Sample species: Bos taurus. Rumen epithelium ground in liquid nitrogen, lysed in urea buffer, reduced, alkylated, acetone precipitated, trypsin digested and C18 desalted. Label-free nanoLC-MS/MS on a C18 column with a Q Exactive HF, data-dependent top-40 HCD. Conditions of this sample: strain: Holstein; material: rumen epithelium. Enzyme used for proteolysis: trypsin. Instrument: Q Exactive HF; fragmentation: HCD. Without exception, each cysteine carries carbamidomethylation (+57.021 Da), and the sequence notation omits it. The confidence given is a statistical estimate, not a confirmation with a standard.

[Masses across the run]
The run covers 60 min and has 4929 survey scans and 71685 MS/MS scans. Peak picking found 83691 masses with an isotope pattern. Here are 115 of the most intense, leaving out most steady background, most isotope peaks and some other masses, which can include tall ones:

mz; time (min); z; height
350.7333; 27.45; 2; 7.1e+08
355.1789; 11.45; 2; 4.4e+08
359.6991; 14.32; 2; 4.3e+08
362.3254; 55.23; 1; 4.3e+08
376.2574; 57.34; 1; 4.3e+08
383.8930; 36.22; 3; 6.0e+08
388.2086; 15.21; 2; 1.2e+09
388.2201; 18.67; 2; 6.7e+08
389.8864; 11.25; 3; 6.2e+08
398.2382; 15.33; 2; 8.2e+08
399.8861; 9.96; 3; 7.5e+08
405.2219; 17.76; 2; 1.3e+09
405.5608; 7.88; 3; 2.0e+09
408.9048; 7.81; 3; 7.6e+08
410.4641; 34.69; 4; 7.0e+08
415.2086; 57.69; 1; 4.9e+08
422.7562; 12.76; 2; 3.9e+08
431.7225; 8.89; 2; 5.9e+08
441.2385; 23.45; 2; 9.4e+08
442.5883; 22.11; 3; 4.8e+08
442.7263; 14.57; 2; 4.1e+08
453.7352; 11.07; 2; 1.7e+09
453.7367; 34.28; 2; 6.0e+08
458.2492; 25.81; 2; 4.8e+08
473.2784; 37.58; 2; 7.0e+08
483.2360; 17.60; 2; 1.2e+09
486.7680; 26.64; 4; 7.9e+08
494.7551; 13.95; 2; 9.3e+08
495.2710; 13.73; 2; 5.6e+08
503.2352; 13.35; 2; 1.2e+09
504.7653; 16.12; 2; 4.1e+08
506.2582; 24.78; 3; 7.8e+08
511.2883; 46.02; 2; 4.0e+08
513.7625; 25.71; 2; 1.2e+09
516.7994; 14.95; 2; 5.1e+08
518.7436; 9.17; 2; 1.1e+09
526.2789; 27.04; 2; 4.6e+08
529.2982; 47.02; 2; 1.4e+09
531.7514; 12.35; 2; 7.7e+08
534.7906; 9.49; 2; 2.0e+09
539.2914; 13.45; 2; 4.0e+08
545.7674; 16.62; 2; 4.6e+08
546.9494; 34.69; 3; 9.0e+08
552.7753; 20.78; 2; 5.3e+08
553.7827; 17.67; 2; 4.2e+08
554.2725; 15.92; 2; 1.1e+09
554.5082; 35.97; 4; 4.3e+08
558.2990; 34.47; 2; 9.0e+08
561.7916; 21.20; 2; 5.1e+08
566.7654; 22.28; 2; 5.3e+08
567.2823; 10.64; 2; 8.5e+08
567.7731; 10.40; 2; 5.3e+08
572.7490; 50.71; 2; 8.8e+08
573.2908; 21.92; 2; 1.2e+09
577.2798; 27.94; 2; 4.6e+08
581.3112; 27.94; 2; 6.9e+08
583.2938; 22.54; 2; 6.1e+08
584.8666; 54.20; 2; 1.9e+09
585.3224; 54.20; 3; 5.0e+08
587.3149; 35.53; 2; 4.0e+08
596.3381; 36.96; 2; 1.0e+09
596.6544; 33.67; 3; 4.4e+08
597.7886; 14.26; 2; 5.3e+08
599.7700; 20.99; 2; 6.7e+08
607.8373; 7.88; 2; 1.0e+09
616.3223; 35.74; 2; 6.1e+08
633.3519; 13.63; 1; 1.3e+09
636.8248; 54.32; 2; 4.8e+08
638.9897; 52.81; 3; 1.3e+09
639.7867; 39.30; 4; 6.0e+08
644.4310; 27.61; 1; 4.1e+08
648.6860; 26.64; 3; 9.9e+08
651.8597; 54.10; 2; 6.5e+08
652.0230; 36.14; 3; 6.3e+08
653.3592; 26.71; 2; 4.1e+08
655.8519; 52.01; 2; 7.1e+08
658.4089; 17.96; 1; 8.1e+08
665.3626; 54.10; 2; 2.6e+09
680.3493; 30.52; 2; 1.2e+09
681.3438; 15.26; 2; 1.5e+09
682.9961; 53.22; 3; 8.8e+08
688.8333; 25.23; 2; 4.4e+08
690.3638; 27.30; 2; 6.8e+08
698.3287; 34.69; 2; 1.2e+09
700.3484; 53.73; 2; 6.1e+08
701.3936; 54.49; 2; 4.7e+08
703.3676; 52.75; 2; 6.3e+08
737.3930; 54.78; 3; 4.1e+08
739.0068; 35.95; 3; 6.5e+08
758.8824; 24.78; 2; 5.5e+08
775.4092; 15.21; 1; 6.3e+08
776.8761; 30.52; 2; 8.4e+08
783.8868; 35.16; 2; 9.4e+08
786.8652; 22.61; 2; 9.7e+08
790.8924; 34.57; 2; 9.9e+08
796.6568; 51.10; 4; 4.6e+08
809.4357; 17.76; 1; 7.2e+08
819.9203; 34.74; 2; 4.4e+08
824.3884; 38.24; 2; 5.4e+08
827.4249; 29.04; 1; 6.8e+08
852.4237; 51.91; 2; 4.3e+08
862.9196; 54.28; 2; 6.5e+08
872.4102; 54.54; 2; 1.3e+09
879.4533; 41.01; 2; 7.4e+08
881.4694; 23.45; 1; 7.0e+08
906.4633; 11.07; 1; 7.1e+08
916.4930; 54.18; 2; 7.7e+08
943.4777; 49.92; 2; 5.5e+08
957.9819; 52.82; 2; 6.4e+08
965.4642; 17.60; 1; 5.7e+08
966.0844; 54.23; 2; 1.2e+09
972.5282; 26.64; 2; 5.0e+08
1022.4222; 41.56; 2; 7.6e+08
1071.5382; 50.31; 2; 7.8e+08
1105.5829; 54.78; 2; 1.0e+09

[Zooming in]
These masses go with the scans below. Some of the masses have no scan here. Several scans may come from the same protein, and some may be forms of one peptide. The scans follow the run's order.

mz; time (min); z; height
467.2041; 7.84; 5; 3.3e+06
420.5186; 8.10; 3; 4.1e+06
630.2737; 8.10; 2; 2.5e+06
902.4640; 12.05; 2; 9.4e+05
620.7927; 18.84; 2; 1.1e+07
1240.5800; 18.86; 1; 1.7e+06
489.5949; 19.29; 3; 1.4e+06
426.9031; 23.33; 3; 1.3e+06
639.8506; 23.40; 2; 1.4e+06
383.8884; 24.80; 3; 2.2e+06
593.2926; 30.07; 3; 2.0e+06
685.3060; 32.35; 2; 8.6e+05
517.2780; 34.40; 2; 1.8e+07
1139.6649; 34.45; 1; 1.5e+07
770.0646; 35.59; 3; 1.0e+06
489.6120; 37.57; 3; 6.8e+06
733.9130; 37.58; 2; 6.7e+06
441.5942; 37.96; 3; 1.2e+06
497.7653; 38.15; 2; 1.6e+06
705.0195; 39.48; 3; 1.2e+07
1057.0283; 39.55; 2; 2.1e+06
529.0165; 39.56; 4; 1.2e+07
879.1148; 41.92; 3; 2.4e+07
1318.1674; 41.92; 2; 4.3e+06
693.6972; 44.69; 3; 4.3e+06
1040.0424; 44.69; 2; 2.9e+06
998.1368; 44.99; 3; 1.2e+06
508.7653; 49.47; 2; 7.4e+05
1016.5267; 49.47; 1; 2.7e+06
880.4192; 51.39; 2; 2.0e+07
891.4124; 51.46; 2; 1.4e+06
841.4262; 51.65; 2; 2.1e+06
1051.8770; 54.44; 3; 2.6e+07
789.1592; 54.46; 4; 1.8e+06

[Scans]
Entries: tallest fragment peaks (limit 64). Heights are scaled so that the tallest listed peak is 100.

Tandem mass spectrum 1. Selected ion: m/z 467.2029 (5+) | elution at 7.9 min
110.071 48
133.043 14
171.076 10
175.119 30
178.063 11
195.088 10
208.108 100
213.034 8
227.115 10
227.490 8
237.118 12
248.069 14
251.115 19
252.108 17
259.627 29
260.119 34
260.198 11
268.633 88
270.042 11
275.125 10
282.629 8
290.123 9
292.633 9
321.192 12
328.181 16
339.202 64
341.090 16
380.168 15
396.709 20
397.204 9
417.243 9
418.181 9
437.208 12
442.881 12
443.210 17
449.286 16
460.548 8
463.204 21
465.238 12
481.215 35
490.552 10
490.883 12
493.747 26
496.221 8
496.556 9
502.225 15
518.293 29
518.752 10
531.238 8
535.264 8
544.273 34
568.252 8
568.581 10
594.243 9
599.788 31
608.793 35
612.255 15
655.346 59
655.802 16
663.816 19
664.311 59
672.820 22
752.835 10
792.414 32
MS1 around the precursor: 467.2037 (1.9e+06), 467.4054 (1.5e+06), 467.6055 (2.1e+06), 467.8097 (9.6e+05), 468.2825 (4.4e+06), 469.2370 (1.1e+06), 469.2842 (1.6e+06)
Candidate: GGHQTMESCQETGHHHTLER (prob. 99%)
Marked peaks: 110.071: immonium H, 133.043: immonium C(cam), 175.119: y1, 195.088: internal GH, 248.069: internal SC, 252.108: b3, 275.125: internal HH, 328.181: y5^2, 380.168: b4, 396.709: y6^2, 417.243: y3, 463.204: b5-H2O, 465.238: y7^2, 481.215: b5, 493.747: y8^2, 502.225: y12^3, 518.293: y4, 531.238: y13^3, 535.264: y9-H2O^2, 544.273: y9^2, 594.243: b6-H2O, 599.788: y10-H2O^2, 608.793: y10^2, 612.255: b6, 655.346: y5, 663.816: y11-H2O^2, 664.311: y11-NH3^2, 672.820: y11^2, 752.835: y12^2, 792.414: y6

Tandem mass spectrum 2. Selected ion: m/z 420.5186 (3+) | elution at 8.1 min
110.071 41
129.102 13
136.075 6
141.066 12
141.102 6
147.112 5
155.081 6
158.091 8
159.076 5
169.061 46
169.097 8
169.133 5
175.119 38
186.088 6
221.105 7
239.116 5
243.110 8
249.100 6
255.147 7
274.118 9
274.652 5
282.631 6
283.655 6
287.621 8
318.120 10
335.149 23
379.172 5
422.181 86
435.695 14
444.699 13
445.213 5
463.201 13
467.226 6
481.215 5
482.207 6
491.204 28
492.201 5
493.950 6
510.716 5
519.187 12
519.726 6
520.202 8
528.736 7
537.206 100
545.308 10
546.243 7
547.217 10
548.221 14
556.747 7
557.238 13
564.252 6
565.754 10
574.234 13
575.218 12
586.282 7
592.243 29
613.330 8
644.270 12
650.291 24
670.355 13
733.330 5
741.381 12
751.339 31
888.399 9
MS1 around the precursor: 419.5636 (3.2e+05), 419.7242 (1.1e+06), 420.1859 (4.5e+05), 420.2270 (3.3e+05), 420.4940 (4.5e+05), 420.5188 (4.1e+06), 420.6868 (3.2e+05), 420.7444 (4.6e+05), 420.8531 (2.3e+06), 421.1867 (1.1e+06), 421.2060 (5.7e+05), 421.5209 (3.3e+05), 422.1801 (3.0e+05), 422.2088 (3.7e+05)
Candidate: EGGQHTLDSCR (prob. 99%)
Marked peaks: 110.071: immonium H, 158.091: y1-NH3, 159.076: a2, 169.061: b2-H2O, 175.119: y1, 186.088: internal GQ, 243.110: internal GGQ, 318.120: y2-NH3, 335.149: y2, 422.181: y3, 435.695: y7-H2O^2, 444.699: y7^2, 463.201: b9^2, 467.226: internal HTLD, 491.204: b5-H2O, 537.206: y4, 556.747: y10-H2O^2, 557.238: y10-NH3^2, 565.754: y10^2, 592.243: b6-H2O, 650.291: y5, 733.330: y6-H2O, 751.339: y6, 888.399: y7

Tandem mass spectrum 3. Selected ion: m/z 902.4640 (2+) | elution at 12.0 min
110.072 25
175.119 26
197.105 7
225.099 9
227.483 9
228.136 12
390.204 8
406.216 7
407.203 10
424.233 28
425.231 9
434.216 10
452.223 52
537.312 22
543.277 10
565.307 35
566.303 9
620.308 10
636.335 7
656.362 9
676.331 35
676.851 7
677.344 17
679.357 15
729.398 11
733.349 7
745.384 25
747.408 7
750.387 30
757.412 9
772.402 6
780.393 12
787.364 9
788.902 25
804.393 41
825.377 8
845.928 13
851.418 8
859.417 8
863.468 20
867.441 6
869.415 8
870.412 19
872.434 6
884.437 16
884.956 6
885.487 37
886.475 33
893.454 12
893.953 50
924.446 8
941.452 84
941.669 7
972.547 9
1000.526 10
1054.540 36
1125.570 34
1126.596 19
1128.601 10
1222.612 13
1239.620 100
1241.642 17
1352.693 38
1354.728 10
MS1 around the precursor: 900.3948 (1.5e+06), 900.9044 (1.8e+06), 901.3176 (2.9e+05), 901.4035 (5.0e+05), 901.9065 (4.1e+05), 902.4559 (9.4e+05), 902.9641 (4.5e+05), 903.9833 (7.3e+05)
Candidate: LNSHINALHQGTQTNR (prob. 99%)
Marked peaks: 110.072: immonium H, 175.119: y1, 197.105: internal SH-CO, 225.099: internal SH, 228.136: b2, 390.204: y3, 434.216: b4-H2O, 452.223: b4, 537.312: a5, 565.307: b5, 620.308: y11^2, 676.331: y6, 676.851: y12^2, 679.357: b6, 733.349: b7-NH3, 745.384: y13^2, 750.387: b7, 780.393: y14-NH3^2, 787.364: y7-NH3, 788.902: y14^2, 804.393: y7, 845.928: y15^2, 863.468: b8, 893.454: parent-H2O^2, 893.953: parent-NH3^2, 924.446: y8-NH3, 941.452: y8, 1000.526: b9, 1054.540: y9, 1125.570: y10, 1128.601: b10, 1222.612: y11-NH3, 1239.620: y11, 1352.693: y12

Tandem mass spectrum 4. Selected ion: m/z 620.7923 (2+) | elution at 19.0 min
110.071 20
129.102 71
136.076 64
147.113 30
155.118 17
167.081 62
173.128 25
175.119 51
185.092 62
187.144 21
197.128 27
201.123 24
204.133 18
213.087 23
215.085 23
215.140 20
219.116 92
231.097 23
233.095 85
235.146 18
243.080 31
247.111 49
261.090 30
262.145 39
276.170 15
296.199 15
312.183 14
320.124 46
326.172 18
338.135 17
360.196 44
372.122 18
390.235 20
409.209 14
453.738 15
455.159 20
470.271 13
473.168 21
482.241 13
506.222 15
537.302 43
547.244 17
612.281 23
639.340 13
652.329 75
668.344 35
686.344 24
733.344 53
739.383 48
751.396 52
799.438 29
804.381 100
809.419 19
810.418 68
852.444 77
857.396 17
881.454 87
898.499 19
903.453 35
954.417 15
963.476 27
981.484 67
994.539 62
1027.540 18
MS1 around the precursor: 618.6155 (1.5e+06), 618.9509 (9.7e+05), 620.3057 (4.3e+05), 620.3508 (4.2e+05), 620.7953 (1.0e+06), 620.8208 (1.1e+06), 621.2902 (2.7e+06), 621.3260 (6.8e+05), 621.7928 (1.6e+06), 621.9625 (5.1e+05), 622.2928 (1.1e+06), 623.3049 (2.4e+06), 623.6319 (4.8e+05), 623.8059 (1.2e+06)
Candidate: SSYVASVEENR (prob. 99%)
Marked peaks: 136.076: immonium Y, 175.119: y1, 320.124: b3-H2O, 338.135: b3, 547.244: y4, 612.281: parent-NH3^2, 733.344: y6, 804.381: y7, 903.453: y8
Likely interfering peptide: M(ox)VLAAAGGLEHR, charge 2, m/z 620.83; its peaks: 247.111: b2, 360.196: b3, 668.344: y6, 739.383: y7, 810.418: y8, 881.454: y9, 994.539: y10

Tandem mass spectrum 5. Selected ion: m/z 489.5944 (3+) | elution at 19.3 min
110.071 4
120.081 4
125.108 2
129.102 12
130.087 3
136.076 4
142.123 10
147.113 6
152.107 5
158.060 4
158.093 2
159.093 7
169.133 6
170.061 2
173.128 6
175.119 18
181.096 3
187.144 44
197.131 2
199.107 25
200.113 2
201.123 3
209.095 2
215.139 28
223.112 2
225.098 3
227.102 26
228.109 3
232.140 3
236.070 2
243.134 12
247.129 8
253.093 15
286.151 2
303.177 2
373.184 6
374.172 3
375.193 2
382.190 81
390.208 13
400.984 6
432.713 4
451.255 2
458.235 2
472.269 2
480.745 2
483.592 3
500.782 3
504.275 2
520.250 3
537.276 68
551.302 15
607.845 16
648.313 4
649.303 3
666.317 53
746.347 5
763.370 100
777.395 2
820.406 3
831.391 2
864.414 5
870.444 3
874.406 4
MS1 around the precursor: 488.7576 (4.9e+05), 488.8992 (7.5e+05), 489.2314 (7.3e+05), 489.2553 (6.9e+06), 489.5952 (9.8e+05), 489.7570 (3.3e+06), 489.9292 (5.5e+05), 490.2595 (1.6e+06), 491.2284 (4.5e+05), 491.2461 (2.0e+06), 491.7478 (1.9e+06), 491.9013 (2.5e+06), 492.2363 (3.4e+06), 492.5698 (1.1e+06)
Candidate: DHLTLSVSRPEGR (prob. 90%)
Marked peaks: 110.071: immonium H, 158.093: y1-NH3, 175.119: y1, 181.096: y3^2, 225.098: a2, 232.140: y2, 253.093: b2, 451.255: y12^3, 458.235: y4, 483.592: parent-H2O^3, 500.782: y9^2, 551.302: y10^2, 607.845: y11^2, 870.444: y8-NH3
Likely interfering peptide: LTPEFSQR, charge 2, m/z 489.26; its peaks: 215.139: b2, 303.177: y2, 390.208: y3, 537.276: y4, 666.317: y5, 763.370: y6, 864.414: y7

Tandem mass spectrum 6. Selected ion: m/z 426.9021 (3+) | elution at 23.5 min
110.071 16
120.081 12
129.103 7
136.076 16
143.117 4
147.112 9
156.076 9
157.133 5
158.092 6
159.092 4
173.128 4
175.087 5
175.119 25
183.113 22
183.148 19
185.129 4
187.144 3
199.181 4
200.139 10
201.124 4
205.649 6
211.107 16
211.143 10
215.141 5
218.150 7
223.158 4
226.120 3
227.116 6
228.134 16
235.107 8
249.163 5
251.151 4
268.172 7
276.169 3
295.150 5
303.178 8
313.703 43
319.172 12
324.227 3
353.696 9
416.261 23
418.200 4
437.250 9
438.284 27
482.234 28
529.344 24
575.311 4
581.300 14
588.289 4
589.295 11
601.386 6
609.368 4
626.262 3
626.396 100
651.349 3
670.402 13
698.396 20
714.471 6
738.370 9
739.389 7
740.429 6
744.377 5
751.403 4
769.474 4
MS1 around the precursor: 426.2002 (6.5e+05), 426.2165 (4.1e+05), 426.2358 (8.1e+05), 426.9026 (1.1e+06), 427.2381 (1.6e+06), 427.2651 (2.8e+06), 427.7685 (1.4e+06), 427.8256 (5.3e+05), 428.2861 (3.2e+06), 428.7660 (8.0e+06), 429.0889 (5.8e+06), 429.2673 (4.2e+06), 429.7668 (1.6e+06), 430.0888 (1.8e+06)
Candidate: ARPIPYVYGSR (prob. 99%)
Marked peaks: 136.076: immonium Y, 158.092: y1-NH3, 175.119: y1, 268.172: b5^2, 319.172: y3, 438.284: b4, 482.234: y4, 581.300: y5, 670.402: a6, 698.396: b6, 744.377: y6

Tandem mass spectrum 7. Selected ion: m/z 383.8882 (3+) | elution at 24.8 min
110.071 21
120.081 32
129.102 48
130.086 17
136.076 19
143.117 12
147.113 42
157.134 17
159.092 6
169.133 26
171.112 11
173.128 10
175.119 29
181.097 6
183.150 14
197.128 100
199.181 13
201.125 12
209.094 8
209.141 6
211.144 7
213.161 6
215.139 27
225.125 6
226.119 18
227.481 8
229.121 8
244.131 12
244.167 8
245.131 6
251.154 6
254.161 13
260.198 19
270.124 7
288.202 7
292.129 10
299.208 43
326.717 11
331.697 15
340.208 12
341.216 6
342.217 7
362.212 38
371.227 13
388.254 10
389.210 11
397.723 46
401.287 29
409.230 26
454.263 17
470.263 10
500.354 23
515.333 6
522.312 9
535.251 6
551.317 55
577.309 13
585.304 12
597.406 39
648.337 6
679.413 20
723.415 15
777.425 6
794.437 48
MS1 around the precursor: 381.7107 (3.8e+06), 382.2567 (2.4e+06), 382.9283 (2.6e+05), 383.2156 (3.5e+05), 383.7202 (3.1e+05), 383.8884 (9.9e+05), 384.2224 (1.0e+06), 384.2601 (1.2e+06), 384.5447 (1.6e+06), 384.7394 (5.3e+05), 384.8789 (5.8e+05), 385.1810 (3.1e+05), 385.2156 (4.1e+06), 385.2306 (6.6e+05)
Candidate: ELIDKYQLK (prob. 99%)
Marked peaks: 129.102: y1-H2O, 130.086: y1-NH3, 136.076: immonium Y, 147.113: y1, 215.139: a2, 225.125: b2-H2O, 260.198: y2, 331.697: y5-NH3^2, 340.208: y5^2, 371.227: y3-NH3, 388.254: y3, 389.210: y6-NH3^2, 397.723: y6^2, 454.263: y7^2, 535.251: internal DKYQ, 551.317: y4, 679.413: y5, 794.437: y6

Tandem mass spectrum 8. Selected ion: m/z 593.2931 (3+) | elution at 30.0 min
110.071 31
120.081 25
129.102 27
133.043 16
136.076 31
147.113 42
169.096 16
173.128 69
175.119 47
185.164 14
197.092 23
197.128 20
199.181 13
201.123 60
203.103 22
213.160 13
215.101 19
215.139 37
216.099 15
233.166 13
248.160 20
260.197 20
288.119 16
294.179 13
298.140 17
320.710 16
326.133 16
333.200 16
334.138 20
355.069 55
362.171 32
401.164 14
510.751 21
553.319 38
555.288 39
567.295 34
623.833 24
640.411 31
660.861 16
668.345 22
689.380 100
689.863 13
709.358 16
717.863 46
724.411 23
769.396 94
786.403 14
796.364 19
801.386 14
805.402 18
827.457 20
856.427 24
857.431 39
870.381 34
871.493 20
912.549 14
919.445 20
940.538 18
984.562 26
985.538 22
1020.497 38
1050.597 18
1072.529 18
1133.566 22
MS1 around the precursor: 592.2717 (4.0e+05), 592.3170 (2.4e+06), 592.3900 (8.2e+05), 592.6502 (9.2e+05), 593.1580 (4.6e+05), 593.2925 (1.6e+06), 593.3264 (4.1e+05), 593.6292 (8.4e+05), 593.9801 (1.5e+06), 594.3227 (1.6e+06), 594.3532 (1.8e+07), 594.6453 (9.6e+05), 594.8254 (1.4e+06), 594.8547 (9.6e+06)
Candidate: (ac)-ATEGMILTNHDHQIR (prob. 99%)
Marked peaks: 110.071: immonium H, 175.119: y1, 197.092: b2-H2O, 215.101: b2, 288.119: internal TEG, 326.133: b3-H2O, 401.164: b4, 510.751: y8^2, 553.319: y4, 567.295: y9^2, 623.833: y10^2, 668.345: y5, 709.358: y12-NH3^2, 717.863: y12^2, 805.402: y6, 919.445: y7, 1020.497: y8, 1133.566: y9

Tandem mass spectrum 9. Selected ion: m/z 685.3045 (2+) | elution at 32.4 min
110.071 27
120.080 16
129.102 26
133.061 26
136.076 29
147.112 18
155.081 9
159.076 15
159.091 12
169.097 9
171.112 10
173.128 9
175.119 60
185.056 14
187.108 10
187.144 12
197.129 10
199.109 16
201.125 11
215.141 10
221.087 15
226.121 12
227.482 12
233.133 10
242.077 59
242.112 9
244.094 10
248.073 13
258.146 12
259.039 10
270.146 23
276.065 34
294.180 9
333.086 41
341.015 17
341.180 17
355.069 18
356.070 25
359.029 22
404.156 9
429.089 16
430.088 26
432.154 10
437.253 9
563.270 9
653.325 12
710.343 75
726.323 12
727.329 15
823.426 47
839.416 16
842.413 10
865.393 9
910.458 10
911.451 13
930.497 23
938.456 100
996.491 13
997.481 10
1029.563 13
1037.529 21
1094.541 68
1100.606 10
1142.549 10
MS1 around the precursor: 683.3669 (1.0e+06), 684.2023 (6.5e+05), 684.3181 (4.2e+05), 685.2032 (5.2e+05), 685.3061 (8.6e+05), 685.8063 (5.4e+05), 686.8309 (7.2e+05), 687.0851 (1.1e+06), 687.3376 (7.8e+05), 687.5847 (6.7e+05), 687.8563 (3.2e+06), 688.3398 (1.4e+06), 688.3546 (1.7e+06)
Candidate: DCGVDLGSEVYR (prob. 99%)
Marked peaks: 136.076: immonium Y, 171.112: internal LG, 175.119: y1, 248.073: a2, 258.146: internal LGS, 276.065: b2, 333.086: b3, 404.156: a4, 432.154: b4, 437.253: y3, 653.325: y5, 710.343: y6, 823.426: y7, 938.456: y8, 1037.529: y9, 1094.541: y10

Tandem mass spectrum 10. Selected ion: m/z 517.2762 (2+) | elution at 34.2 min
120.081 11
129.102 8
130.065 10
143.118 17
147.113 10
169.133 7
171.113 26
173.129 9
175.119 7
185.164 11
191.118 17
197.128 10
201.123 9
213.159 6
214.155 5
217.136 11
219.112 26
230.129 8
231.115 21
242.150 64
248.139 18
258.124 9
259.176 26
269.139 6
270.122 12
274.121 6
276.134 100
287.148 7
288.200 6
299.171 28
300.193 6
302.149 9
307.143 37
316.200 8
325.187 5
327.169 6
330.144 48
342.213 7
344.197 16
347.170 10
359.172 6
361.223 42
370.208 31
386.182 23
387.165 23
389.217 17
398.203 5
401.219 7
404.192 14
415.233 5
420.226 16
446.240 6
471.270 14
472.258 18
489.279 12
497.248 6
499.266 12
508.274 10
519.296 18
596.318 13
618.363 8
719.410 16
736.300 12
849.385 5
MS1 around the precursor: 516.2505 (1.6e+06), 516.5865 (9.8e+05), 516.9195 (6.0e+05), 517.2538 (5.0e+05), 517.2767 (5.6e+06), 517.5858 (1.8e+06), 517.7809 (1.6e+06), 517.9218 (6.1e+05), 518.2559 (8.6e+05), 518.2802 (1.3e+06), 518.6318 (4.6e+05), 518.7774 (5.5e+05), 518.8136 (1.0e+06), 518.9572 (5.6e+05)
Candidate: QWTVVICK (prob. 90%)
Marked peaks: 129.102: y1-H2O, 147.113: y1, 287.148: a2, 307.143: y2, 420.226: y3, 497.248: b4-H2O, 508.274: parent-H2O^2, 519.296: y4, 596.318: b5-H2O, 618.363: y5, 719.410: y6

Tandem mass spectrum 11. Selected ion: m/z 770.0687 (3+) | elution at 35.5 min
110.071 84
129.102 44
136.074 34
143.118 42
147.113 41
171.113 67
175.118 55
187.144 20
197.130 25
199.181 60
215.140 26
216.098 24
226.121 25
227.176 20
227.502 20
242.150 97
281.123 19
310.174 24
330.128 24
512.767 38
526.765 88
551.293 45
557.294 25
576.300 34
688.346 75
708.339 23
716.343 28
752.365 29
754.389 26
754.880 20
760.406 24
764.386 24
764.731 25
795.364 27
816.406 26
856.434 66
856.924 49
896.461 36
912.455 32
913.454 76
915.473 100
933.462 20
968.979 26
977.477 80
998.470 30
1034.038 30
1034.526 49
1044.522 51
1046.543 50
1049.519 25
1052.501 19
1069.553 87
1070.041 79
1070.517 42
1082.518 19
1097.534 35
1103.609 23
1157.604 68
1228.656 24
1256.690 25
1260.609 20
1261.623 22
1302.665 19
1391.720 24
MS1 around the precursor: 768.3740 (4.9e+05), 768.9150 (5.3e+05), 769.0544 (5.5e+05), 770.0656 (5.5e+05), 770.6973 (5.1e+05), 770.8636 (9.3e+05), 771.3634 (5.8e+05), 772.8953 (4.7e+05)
Candidate: not identified

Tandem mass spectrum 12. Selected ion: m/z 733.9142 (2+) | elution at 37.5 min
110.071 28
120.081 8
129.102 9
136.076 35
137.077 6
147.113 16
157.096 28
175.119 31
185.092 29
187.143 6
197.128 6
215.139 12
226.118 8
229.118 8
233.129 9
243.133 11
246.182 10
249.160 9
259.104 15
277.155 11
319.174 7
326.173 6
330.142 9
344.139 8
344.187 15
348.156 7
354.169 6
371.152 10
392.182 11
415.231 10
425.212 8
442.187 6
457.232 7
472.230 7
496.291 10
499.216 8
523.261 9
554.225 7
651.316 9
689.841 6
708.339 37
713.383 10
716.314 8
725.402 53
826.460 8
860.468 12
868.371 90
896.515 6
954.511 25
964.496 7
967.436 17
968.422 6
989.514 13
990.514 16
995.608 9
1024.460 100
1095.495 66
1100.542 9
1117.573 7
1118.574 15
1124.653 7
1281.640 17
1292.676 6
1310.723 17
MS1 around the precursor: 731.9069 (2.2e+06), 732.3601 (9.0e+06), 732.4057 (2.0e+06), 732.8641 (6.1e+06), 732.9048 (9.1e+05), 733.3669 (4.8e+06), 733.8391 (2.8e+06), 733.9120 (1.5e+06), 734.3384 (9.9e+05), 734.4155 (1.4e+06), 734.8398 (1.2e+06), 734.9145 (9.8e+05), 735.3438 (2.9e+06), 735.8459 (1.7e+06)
Candidate: RWEVAALQPQLR (prob. 99%)
Marked peaks: 175.119: y1, 472.230: b3, 496.291: y4-NH3, 713.383: b6, 725.402: parent-NH3^2, 826.460: b7, 896.515: y8, 954.511: b8, 995.608: y9, 1124.653: y10, 1310.723: y11

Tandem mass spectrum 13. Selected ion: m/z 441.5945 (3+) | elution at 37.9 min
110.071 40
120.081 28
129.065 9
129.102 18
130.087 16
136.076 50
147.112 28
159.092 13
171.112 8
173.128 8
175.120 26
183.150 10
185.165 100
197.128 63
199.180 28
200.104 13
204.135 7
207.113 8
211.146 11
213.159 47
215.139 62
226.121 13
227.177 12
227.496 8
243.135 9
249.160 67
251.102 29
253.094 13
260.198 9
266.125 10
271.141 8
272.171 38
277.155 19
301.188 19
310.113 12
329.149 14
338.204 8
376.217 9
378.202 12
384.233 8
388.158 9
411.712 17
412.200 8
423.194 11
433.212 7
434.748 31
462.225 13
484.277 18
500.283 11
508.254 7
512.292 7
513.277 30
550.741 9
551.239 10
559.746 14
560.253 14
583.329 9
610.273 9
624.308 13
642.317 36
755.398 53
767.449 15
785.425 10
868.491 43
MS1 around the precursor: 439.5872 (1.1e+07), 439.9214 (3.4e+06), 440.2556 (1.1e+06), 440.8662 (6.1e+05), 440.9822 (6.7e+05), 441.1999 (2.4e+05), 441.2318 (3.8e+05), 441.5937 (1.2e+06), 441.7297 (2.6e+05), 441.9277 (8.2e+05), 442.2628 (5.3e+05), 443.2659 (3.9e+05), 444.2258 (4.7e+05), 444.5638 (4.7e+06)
Candidate: EILVLLEHQTK (prob. 99%)
Marked peaks: 110.071: immonium H, 129.102: y1-H2O, 130.087: y1-NH3, 147.112: y1, 215.139: a2, 243.135: b2, 338.204: b3-H2O, 376.217: y3, 378.202: y6^2, 434.748: y7^2, 484.277: y8^2, 513.277: y4, 624.308: y5-H2O, 642.317: y5, 755.398: y6, 868.491: y7

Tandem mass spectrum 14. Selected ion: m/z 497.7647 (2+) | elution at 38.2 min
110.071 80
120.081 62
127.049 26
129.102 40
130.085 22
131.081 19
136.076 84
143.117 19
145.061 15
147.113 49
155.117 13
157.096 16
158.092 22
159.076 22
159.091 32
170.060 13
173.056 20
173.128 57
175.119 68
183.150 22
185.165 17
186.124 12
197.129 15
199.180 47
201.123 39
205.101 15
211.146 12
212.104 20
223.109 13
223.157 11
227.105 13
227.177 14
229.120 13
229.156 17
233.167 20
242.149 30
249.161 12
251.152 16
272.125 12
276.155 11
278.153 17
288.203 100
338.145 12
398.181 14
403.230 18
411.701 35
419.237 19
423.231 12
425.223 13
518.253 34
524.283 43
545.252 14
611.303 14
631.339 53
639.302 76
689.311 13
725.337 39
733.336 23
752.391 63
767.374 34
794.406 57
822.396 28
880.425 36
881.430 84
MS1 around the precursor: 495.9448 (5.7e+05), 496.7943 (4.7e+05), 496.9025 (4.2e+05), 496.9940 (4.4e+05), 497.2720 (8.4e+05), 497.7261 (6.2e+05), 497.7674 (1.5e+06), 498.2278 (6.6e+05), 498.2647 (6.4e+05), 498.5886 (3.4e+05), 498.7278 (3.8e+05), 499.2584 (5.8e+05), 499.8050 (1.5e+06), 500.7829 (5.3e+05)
Candidate: LSYLN(deam)DLR (prob. 99%)
Marked peaks: 136.076: immonium Y, 158.092: y1-NH3, 173.128: a2, 175.119: y1, 201.123: b2, 288.203: y2, 403.230: y3, 518.253: y4, 631.339: y5, 689.311: b6-H2O, 794.406: y6, 881.430: y7

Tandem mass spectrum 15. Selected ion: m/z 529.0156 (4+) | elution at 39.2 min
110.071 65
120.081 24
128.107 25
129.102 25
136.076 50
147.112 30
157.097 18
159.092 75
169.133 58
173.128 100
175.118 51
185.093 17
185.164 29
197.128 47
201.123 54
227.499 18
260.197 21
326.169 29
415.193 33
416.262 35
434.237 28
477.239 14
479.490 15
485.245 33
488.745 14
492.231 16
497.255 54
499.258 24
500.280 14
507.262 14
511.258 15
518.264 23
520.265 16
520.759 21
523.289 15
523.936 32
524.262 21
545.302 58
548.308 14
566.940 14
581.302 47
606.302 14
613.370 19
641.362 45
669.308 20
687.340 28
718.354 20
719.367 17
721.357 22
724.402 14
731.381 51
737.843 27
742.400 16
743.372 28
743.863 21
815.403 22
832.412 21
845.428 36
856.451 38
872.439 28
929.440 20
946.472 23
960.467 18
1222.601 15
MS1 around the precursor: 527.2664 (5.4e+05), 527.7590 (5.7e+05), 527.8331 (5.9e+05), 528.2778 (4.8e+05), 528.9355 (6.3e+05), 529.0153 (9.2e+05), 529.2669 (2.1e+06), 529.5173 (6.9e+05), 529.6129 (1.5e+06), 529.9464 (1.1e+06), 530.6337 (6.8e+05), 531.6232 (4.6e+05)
Candidate: VTPVELHDYVQNHFTSAR (prob. 99%)
Marked peaks: 110.071: immonium H, 120.081: immonium F, 136.076: immonium Y, 173.128: a2, 175.118: y1, 201.123: b2, 326.169: internal PVE, 434.237: y4, 492.231: y12^3, 581.302: y5, 669.308: y11^2, 718.354: y6, 737.843: y12^2, 832.412: y7, 960.467: y8, 1222.601: y10

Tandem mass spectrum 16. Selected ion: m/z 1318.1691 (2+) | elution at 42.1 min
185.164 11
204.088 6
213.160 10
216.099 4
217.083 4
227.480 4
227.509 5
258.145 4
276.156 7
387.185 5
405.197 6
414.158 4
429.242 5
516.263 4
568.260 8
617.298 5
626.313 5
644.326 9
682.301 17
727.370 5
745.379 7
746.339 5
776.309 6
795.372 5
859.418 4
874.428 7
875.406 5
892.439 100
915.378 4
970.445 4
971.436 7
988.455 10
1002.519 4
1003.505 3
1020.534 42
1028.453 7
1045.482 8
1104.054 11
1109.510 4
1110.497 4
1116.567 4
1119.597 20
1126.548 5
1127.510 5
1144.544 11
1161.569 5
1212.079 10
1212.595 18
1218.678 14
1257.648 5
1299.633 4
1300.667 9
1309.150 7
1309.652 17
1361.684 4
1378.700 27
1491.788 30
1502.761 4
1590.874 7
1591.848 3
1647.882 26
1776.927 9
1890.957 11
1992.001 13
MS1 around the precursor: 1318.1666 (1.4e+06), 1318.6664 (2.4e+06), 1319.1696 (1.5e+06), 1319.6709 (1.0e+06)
Candidate: IVTDSQTNEGVLCVVKPLNYEEK (prob. 99%)
Marked peaks: 185.164: a2, 213.160: b2, 216.099: internal SQ, 217.083: internal TD, 258.145: y2-H2O, 276.156: y2, 387.185: y3-H2O, 405.197: y3, 429.242: b4, 516.263: b5, 568.260: y4, 626.313: b6-H2O, 644.326: b6, 682.301: y5, 727.370: b7-H2O, 745.379: b7, 746.339: internal PLNYEE, 859.418: b8, 874.428: y7-H2O, 875.406: y7-NH3, 892.439: y7, 970.445: b9-H2O, 971.436: b9-NH3, 988.455: b9, 1002.519: y8-H2O, 1003.505: y8-NH3, 1020.534: y8, 1028.453: b10-NH3, 1045.482: b10, 1104.054: y19^2, 1119.597: y9, 1126.548: b11-H2O, 1127.510: b11-NH3, 1144.544: b11, 1161.569: y20^2, 1212.079: y21^2, 1218.678: y10, 1257.648: b12, 1309.150: parent-H2O^2, 1309.652: parent-NH3^2, 1361.684: y11-NH3, 1378.700: y11, 1491.788: y12, 1590.874: y13, 1647.882: y14, 1776.927: y15, 1890.957: y16, 1992.001: y17

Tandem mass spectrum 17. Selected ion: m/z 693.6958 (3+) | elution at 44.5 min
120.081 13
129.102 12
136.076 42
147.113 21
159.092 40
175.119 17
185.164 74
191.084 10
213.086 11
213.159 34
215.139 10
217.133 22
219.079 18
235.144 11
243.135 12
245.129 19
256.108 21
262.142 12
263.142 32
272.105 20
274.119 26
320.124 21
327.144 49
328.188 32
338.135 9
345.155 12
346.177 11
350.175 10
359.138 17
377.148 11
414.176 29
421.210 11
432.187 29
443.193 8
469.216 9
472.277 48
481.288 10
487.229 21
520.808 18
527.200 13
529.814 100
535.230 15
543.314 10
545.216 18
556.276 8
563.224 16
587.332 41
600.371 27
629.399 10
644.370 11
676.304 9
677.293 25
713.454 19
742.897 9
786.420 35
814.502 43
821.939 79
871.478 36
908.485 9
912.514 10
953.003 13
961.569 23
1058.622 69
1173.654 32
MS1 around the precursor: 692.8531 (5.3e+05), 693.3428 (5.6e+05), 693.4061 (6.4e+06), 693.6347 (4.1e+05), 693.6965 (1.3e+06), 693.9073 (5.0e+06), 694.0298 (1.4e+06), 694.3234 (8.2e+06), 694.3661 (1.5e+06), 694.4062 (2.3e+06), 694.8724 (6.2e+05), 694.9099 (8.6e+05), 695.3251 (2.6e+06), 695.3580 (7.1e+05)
Candidate: SSYVASVEENRIDVEILR (prob. 90%)
Marked peaks: 136.076: immonium Y, 175.119: y1, 320.124: b3-H2O, 338.135: b3, 629.399: y5, 742.897: y12^2, 786.420: y13^2, 821.939: y14^2, 871.478: y15^2, 953.003: y16^2

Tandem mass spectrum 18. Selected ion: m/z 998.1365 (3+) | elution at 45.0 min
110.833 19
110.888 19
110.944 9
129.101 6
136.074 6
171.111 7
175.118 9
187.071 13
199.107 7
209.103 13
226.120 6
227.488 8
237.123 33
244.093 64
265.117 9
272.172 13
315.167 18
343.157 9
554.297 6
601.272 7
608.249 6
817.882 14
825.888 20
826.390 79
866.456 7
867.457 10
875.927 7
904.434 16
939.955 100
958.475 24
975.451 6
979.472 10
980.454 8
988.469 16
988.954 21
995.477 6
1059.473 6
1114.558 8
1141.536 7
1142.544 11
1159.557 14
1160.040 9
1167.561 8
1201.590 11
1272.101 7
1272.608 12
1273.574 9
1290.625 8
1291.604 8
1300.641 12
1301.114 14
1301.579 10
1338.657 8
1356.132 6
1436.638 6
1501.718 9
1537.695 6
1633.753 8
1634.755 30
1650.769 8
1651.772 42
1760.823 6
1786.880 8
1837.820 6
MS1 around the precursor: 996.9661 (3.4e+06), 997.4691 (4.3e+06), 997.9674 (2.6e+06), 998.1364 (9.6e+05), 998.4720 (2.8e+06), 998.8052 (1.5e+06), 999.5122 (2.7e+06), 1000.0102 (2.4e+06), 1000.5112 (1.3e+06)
Candidate: TYQGPQSLEEVCVYHSGVPIFHEGMK (prob. 90%)
Marked peaks: 129.101: y1-H2O, 136.074: immonium Y, 237.123: a2, 265.117: b2, 601.272: y5, 958.475: y8, 1059.473: y18^2, 1114.558: y10, 1159.557: y20^2, 1201.590: y11, 1272.101: y22^2, 1272.608: y22^2 iso1, 1291.604: y23-H2O^2, 1338.657: y12, 1356.132: y24-NH3^2, 1501.718: y13, 1760.823: y15

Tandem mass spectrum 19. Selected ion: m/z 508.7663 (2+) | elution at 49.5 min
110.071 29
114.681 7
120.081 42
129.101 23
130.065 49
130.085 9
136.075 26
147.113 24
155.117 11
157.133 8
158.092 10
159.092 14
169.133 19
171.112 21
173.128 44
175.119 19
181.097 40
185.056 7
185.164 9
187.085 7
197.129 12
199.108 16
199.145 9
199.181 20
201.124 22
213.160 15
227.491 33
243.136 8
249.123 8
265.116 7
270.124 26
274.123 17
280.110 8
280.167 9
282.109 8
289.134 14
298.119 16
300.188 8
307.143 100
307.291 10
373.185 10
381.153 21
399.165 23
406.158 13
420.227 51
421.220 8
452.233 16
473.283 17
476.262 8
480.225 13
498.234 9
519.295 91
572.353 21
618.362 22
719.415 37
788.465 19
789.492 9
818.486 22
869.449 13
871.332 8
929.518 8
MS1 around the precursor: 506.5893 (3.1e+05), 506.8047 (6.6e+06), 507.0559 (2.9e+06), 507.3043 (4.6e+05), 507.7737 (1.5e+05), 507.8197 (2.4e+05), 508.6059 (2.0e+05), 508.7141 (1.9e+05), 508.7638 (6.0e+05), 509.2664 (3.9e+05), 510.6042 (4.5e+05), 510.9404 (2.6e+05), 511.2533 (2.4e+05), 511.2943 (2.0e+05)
Relative to scan 10, the neutral mass is about 17.02 Da lighter. The peaks in common include scan 10's y1, y2, y3, y4, y5 and y6.
Candidate: (pyro)-QWTVVICK (prob. 99%)
Marked peaks: 129.101: y1-H2O, 130.085: y1-NH3, 147.113: y1, 159.092: immonium W, 270.124: a2, 280.110: b2-H2O, 289.134: y2-H2O, 298.119: b2, 307.143: y2, 381.153: b3-H2O, 399.165: b3, 420.227: y3, 480.225: b4-H2O, 498.234: b4, 519.295: y4, 618.362: y5, 719.415: y6

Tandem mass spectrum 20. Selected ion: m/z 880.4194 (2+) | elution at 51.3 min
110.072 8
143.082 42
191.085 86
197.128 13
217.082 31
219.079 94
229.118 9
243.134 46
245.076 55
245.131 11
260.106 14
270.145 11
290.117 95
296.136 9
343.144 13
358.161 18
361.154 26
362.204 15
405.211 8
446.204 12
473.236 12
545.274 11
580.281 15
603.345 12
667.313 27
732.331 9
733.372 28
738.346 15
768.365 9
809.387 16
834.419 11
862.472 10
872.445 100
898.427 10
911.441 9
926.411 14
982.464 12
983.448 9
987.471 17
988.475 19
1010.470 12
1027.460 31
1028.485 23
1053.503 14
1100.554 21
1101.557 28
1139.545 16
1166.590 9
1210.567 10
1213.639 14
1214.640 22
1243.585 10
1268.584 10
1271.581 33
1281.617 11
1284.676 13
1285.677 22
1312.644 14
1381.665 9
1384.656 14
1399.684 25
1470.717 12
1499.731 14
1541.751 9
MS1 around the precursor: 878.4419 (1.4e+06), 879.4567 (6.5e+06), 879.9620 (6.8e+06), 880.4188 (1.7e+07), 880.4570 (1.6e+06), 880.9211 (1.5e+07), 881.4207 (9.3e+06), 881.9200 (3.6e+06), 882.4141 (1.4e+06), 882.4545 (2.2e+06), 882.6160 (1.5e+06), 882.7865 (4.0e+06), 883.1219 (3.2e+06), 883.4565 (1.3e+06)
Candidate: SMAASGNLGHTPFIDEL (prob. 99%)
Marked peaks: 110.072: immonium H, 143.082: internal AA, 191.085: a2, 217.082: internal DE-CO, 219.079: b2, 229.118: internal ID, 243.134: y2-H2O, 245.076: internal DE, 290.117: b3, 296.136: internal GHT, 343.144: b4-H2O, 358.161: y3-H2O, 361.154: b4, 473.236: internal PFID, 732.331: b8, 733.372: y6, 834.419: y7, 926.411: b10, 1027.460: b11, 1028.485: y9, 1243.585: a13, 1271.581: b13, 1312.644: y12, 1381.665: y13-H2O, 1384.656: b14, 1399.684: y13, 1470.717: y14, 1541.751: y15

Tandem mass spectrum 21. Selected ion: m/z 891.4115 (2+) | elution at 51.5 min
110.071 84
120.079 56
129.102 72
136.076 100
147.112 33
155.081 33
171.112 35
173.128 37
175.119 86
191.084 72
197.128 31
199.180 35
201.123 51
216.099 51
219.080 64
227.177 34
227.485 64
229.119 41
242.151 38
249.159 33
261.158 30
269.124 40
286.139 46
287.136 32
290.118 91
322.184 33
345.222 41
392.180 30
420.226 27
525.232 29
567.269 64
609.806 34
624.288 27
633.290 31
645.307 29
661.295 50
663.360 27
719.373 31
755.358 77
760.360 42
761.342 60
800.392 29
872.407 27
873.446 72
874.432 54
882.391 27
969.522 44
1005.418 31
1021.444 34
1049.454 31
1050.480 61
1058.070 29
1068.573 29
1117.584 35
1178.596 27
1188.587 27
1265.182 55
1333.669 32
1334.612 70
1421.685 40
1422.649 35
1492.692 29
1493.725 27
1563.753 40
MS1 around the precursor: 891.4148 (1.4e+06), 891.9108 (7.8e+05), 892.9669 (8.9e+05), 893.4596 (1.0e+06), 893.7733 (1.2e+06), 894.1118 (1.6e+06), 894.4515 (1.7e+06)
Candidate: SMAASGNLGHTPFIDEL plus a sodium ion in place of a proton (+21.982 Da), site not determined (prob. 40%)
Marked peaks: 110.071: immonium H, 120.079: immonium F, 191.084: a2, 216.099: internal ASG, 219.080: b2, 287.136: internal AASG, 290.118: b3, 755.358: y6, 761.342: b15^2, 882.391: parent-H2O^2, 1050.480: y9, 1334.612: y12, 1421.685: y13, 1492.692: y14, 1563.753: y15

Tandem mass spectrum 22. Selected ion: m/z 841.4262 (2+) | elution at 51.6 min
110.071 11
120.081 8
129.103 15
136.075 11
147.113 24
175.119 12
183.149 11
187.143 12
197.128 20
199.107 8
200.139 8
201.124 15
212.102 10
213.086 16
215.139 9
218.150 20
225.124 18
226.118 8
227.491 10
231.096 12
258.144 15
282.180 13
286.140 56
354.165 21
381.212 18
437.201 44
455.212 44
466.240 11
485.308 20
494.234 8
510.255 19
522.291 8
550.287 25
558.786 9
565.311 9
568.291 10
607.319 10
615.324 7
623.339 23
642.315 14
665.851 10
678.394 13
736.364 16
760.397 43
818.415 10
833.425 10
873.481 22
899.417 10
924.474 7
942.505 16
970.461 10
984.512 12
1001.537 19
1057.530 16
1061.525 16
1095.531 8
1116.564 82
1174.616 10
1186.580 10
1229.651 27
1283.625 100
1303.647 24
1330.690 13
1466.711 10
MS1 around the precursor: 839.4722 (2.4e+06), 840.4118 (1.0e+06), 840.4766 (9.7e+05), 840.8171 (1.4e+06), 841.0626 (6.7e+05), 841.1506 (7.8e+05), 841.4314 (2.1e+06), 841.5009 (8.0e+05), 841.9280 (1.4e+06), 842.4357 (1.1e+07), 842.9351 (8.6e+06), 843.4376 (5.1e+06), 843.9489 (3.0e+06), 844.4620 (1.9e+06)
Candidate: DGLLPEDTYIVGYAR (prob. 99%)
Marked peaks: 136.075: immonium Y, 175.119: y1, 258.144: a3, 286.140: b3, 381.212: b4-H2O, 455.212: internal LPED, 466.240: y4, 565.311: y5, 642.315: y11^2, 678.394: y6, 942.505: y8, 1057.530: y9, 1186.580: y10, 1283.625: y11

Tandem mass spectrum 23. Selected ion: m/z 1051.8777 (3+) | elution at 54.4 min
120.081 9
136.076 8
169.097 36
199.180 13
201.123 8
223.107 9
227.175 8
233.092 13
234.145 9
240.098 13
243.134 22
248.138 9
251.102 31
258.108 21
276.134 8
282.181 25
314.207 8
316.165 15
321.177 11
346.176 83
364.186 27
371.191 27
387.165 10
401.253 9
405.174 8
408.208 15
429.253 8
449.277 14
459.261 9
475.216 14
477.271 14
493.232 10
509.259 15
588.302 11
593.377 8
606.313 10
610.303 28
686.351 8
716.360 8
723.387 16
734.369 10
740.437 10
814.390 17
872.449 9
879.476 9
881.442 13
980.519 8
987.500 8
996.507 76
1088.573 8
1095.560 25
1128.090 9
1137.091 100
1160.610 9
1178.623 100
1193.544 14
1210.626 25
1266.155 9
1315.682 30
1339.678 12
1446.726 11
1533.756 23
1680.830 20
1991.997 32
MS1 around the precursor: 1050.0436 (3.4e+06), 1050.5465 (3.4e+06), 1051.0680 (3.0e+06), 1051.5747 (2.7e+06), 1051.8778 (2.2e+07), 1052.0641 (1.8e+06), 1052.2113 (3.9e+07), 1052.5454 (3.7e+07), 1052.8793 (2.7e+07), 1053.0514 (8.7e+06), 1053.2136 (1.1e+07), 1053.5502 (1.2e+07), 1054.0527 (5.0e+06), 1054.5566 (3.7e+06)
Candidate: YSIIEQFPALPTLFSMHPTTGVITTSSSK (prob. 99%)
Marked peaks: 120.081: immonium F, 136.076: immonium Y, 169.097: internal PA, 199.180: internal II-CO, 201.123: internal SI, 223.107: a2, 227.175: internal II, 233.092: b2-H2O, 234.145: y2, 240.098: internal EQ-H2O, 243.134: internal IE, 248.138: internal QF-CO, 251.102: b2, 258.108: internal EQ, 276.134: internal QF, 282.181: internal PAL, 314.207: internal SII, 316.165: internal FPA, 321.177: y3, 346.176: b3-H2O, 364.186: b3, 371.191: internal IEQ, 387.165: internal EQF-H2O, 405.174: internal EQF, 408.208: y4, 449.277: a4, 459.261: b4-H2O, 477.271: b4, 509.259: y5, 588.302: b5-H2O, 606.313: b5, 610.303: y6, 716.360: b6-H2O, 723.387: y7, 734.369: b6, 879.476: y9, 881.442: b7, 980.519: y10, 987.500: y19-H2O^2, 996.507: y19^2, 1088.573: y21^2, 1128.090: y22-H2O^2, 1137.091: y22^2, 1160.610: y12-H2O, 1178.623: y12, 1210.626: y23^2, 1266.155: y24-NH3^2, 1315.682: y13, 1446.726: y14, 1533.756: y15, 1680.830: y16, 1991.997: y19

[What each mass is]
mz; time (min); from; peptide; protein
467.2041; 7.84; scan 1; GGHQTMESCQETGHHHTLER; a variant or close relative of DSC2
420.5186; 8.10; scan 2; EGGQHTLDSCR; DSC2
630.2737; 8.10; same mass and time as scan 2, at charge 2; EGGQHTLDSCR; DSC2
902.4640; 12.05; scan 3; LNSHINALHQGTQTNR; G6PD
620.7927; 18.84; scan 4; SSYVASVEENR; DSC2
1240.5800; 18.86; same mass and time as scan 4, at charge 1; SSYVASVEENR; DSC2
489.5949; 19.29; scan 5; DHLTLSVSRPEGR; PDLIM4
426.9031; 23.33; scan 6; ARPIPYVYGSR; G6PD
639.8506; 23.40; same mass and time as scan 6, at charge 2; ARPIPYVYGSR; G6PD
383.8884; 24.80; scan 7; ELIDKYQLK; DSC2
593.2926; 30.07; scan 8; (ac)-ATEGMILTNHDHQIR; GPHN
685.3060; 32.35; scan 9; DCGVDLGSEVYR; PDLIM4
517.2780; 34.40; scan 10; QWTVVICK; a variant or close relative of DSC2
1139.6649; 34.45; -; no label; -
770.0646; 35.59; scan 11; no label; -
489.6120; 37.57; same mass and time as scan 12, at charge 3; RWEVAALQPQLR; UQCRC2
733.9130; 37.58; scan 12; RWEVAALQPQLR; UQCRC2
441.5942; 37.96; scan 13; EILVLLEHQTK; DSC2
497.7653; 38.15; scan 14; LSYLN(deam)DLR; DSC2
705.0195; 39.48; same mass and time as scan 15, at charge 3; VTPVELHDYVQNHFTSAR; UQCRC2
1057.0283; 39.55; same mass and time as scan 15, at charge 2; VTPVELHDYVQNHFTSAR; UQCRC2
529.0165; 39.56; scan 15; VTPVELHDYVQNHFTSAR; UQCRC2
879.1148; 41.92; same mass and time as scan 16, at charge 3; IVTDSQTNEGVLCVVKPLNYEEK; DSC2
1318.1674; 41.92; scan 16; IVTDSQTNEGVLCVVKPLNYEEK; DSC2
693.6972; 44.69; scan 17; SSYVASVEENRIDVEILR; DSC2
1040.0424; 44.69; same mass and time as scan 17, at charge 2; SSYVASVEENRIDVEILR; DSC2
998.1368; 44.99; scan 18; TYQGPQSLEEVCVYHSGVPIFHEGMK; CHORDC1
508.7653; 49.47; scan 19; (pyro)-QWTVVICK; a variant or close relative of DSC2
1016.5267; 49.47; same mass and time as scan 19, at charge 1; (pyro)-QWTVVICK; a variant or close relative of DSC2
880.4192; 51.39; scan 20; SMAASGNLGHTPFIDEL; UQCRC2
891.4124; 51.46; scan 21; SMAASGNLGHTPFIDEL and a sodium ion in place of a proton (+21.982 Da), position not fixed by the fragments (only a guess); UQCRC2, if the peptide is right
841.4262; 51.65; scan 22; DGLLPEDTYIVGYAR; G6PD
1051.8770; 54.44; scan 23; YSIIEQFPALPTLFSMHPTTGVITTSSSK; DSC2
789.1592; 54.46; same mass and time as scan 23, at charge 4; YSIIEQFPALPTLFSMHPTTGVITTSSSK; DSC2

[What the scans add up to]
- Scans 1, 2, 4, 7, 10, 13, 14, 16, 17, 19 and 23: 10 peptides of Desmocollin-2 (DSC2, P33545) or of its close relatives.
- Scans 3, 6 and 22: 3 peptides of Glucose-6-phosphate 1-dehydrogenase (G6PD, A0AAA9SCJ6). These scans cover residues 128-142, 191-206 and 547-557 of its 585 residues.
- Scans 5 and 9: 2 peptides of PDZ and LIM domain protein 4 (PDLIM4, Q3T005). These scans cover residues 74-86 and 182-193 of its 331 residues.
- Scans 12, 15 and 20: 3 peptides of Cytochrome b-c1 complex subunit 2, mitochondrial (UQCRC2, P23004). These scans cover residues 148-159, 200-217 and 437-453 of its 453 residues. Scan 21 may belong here too.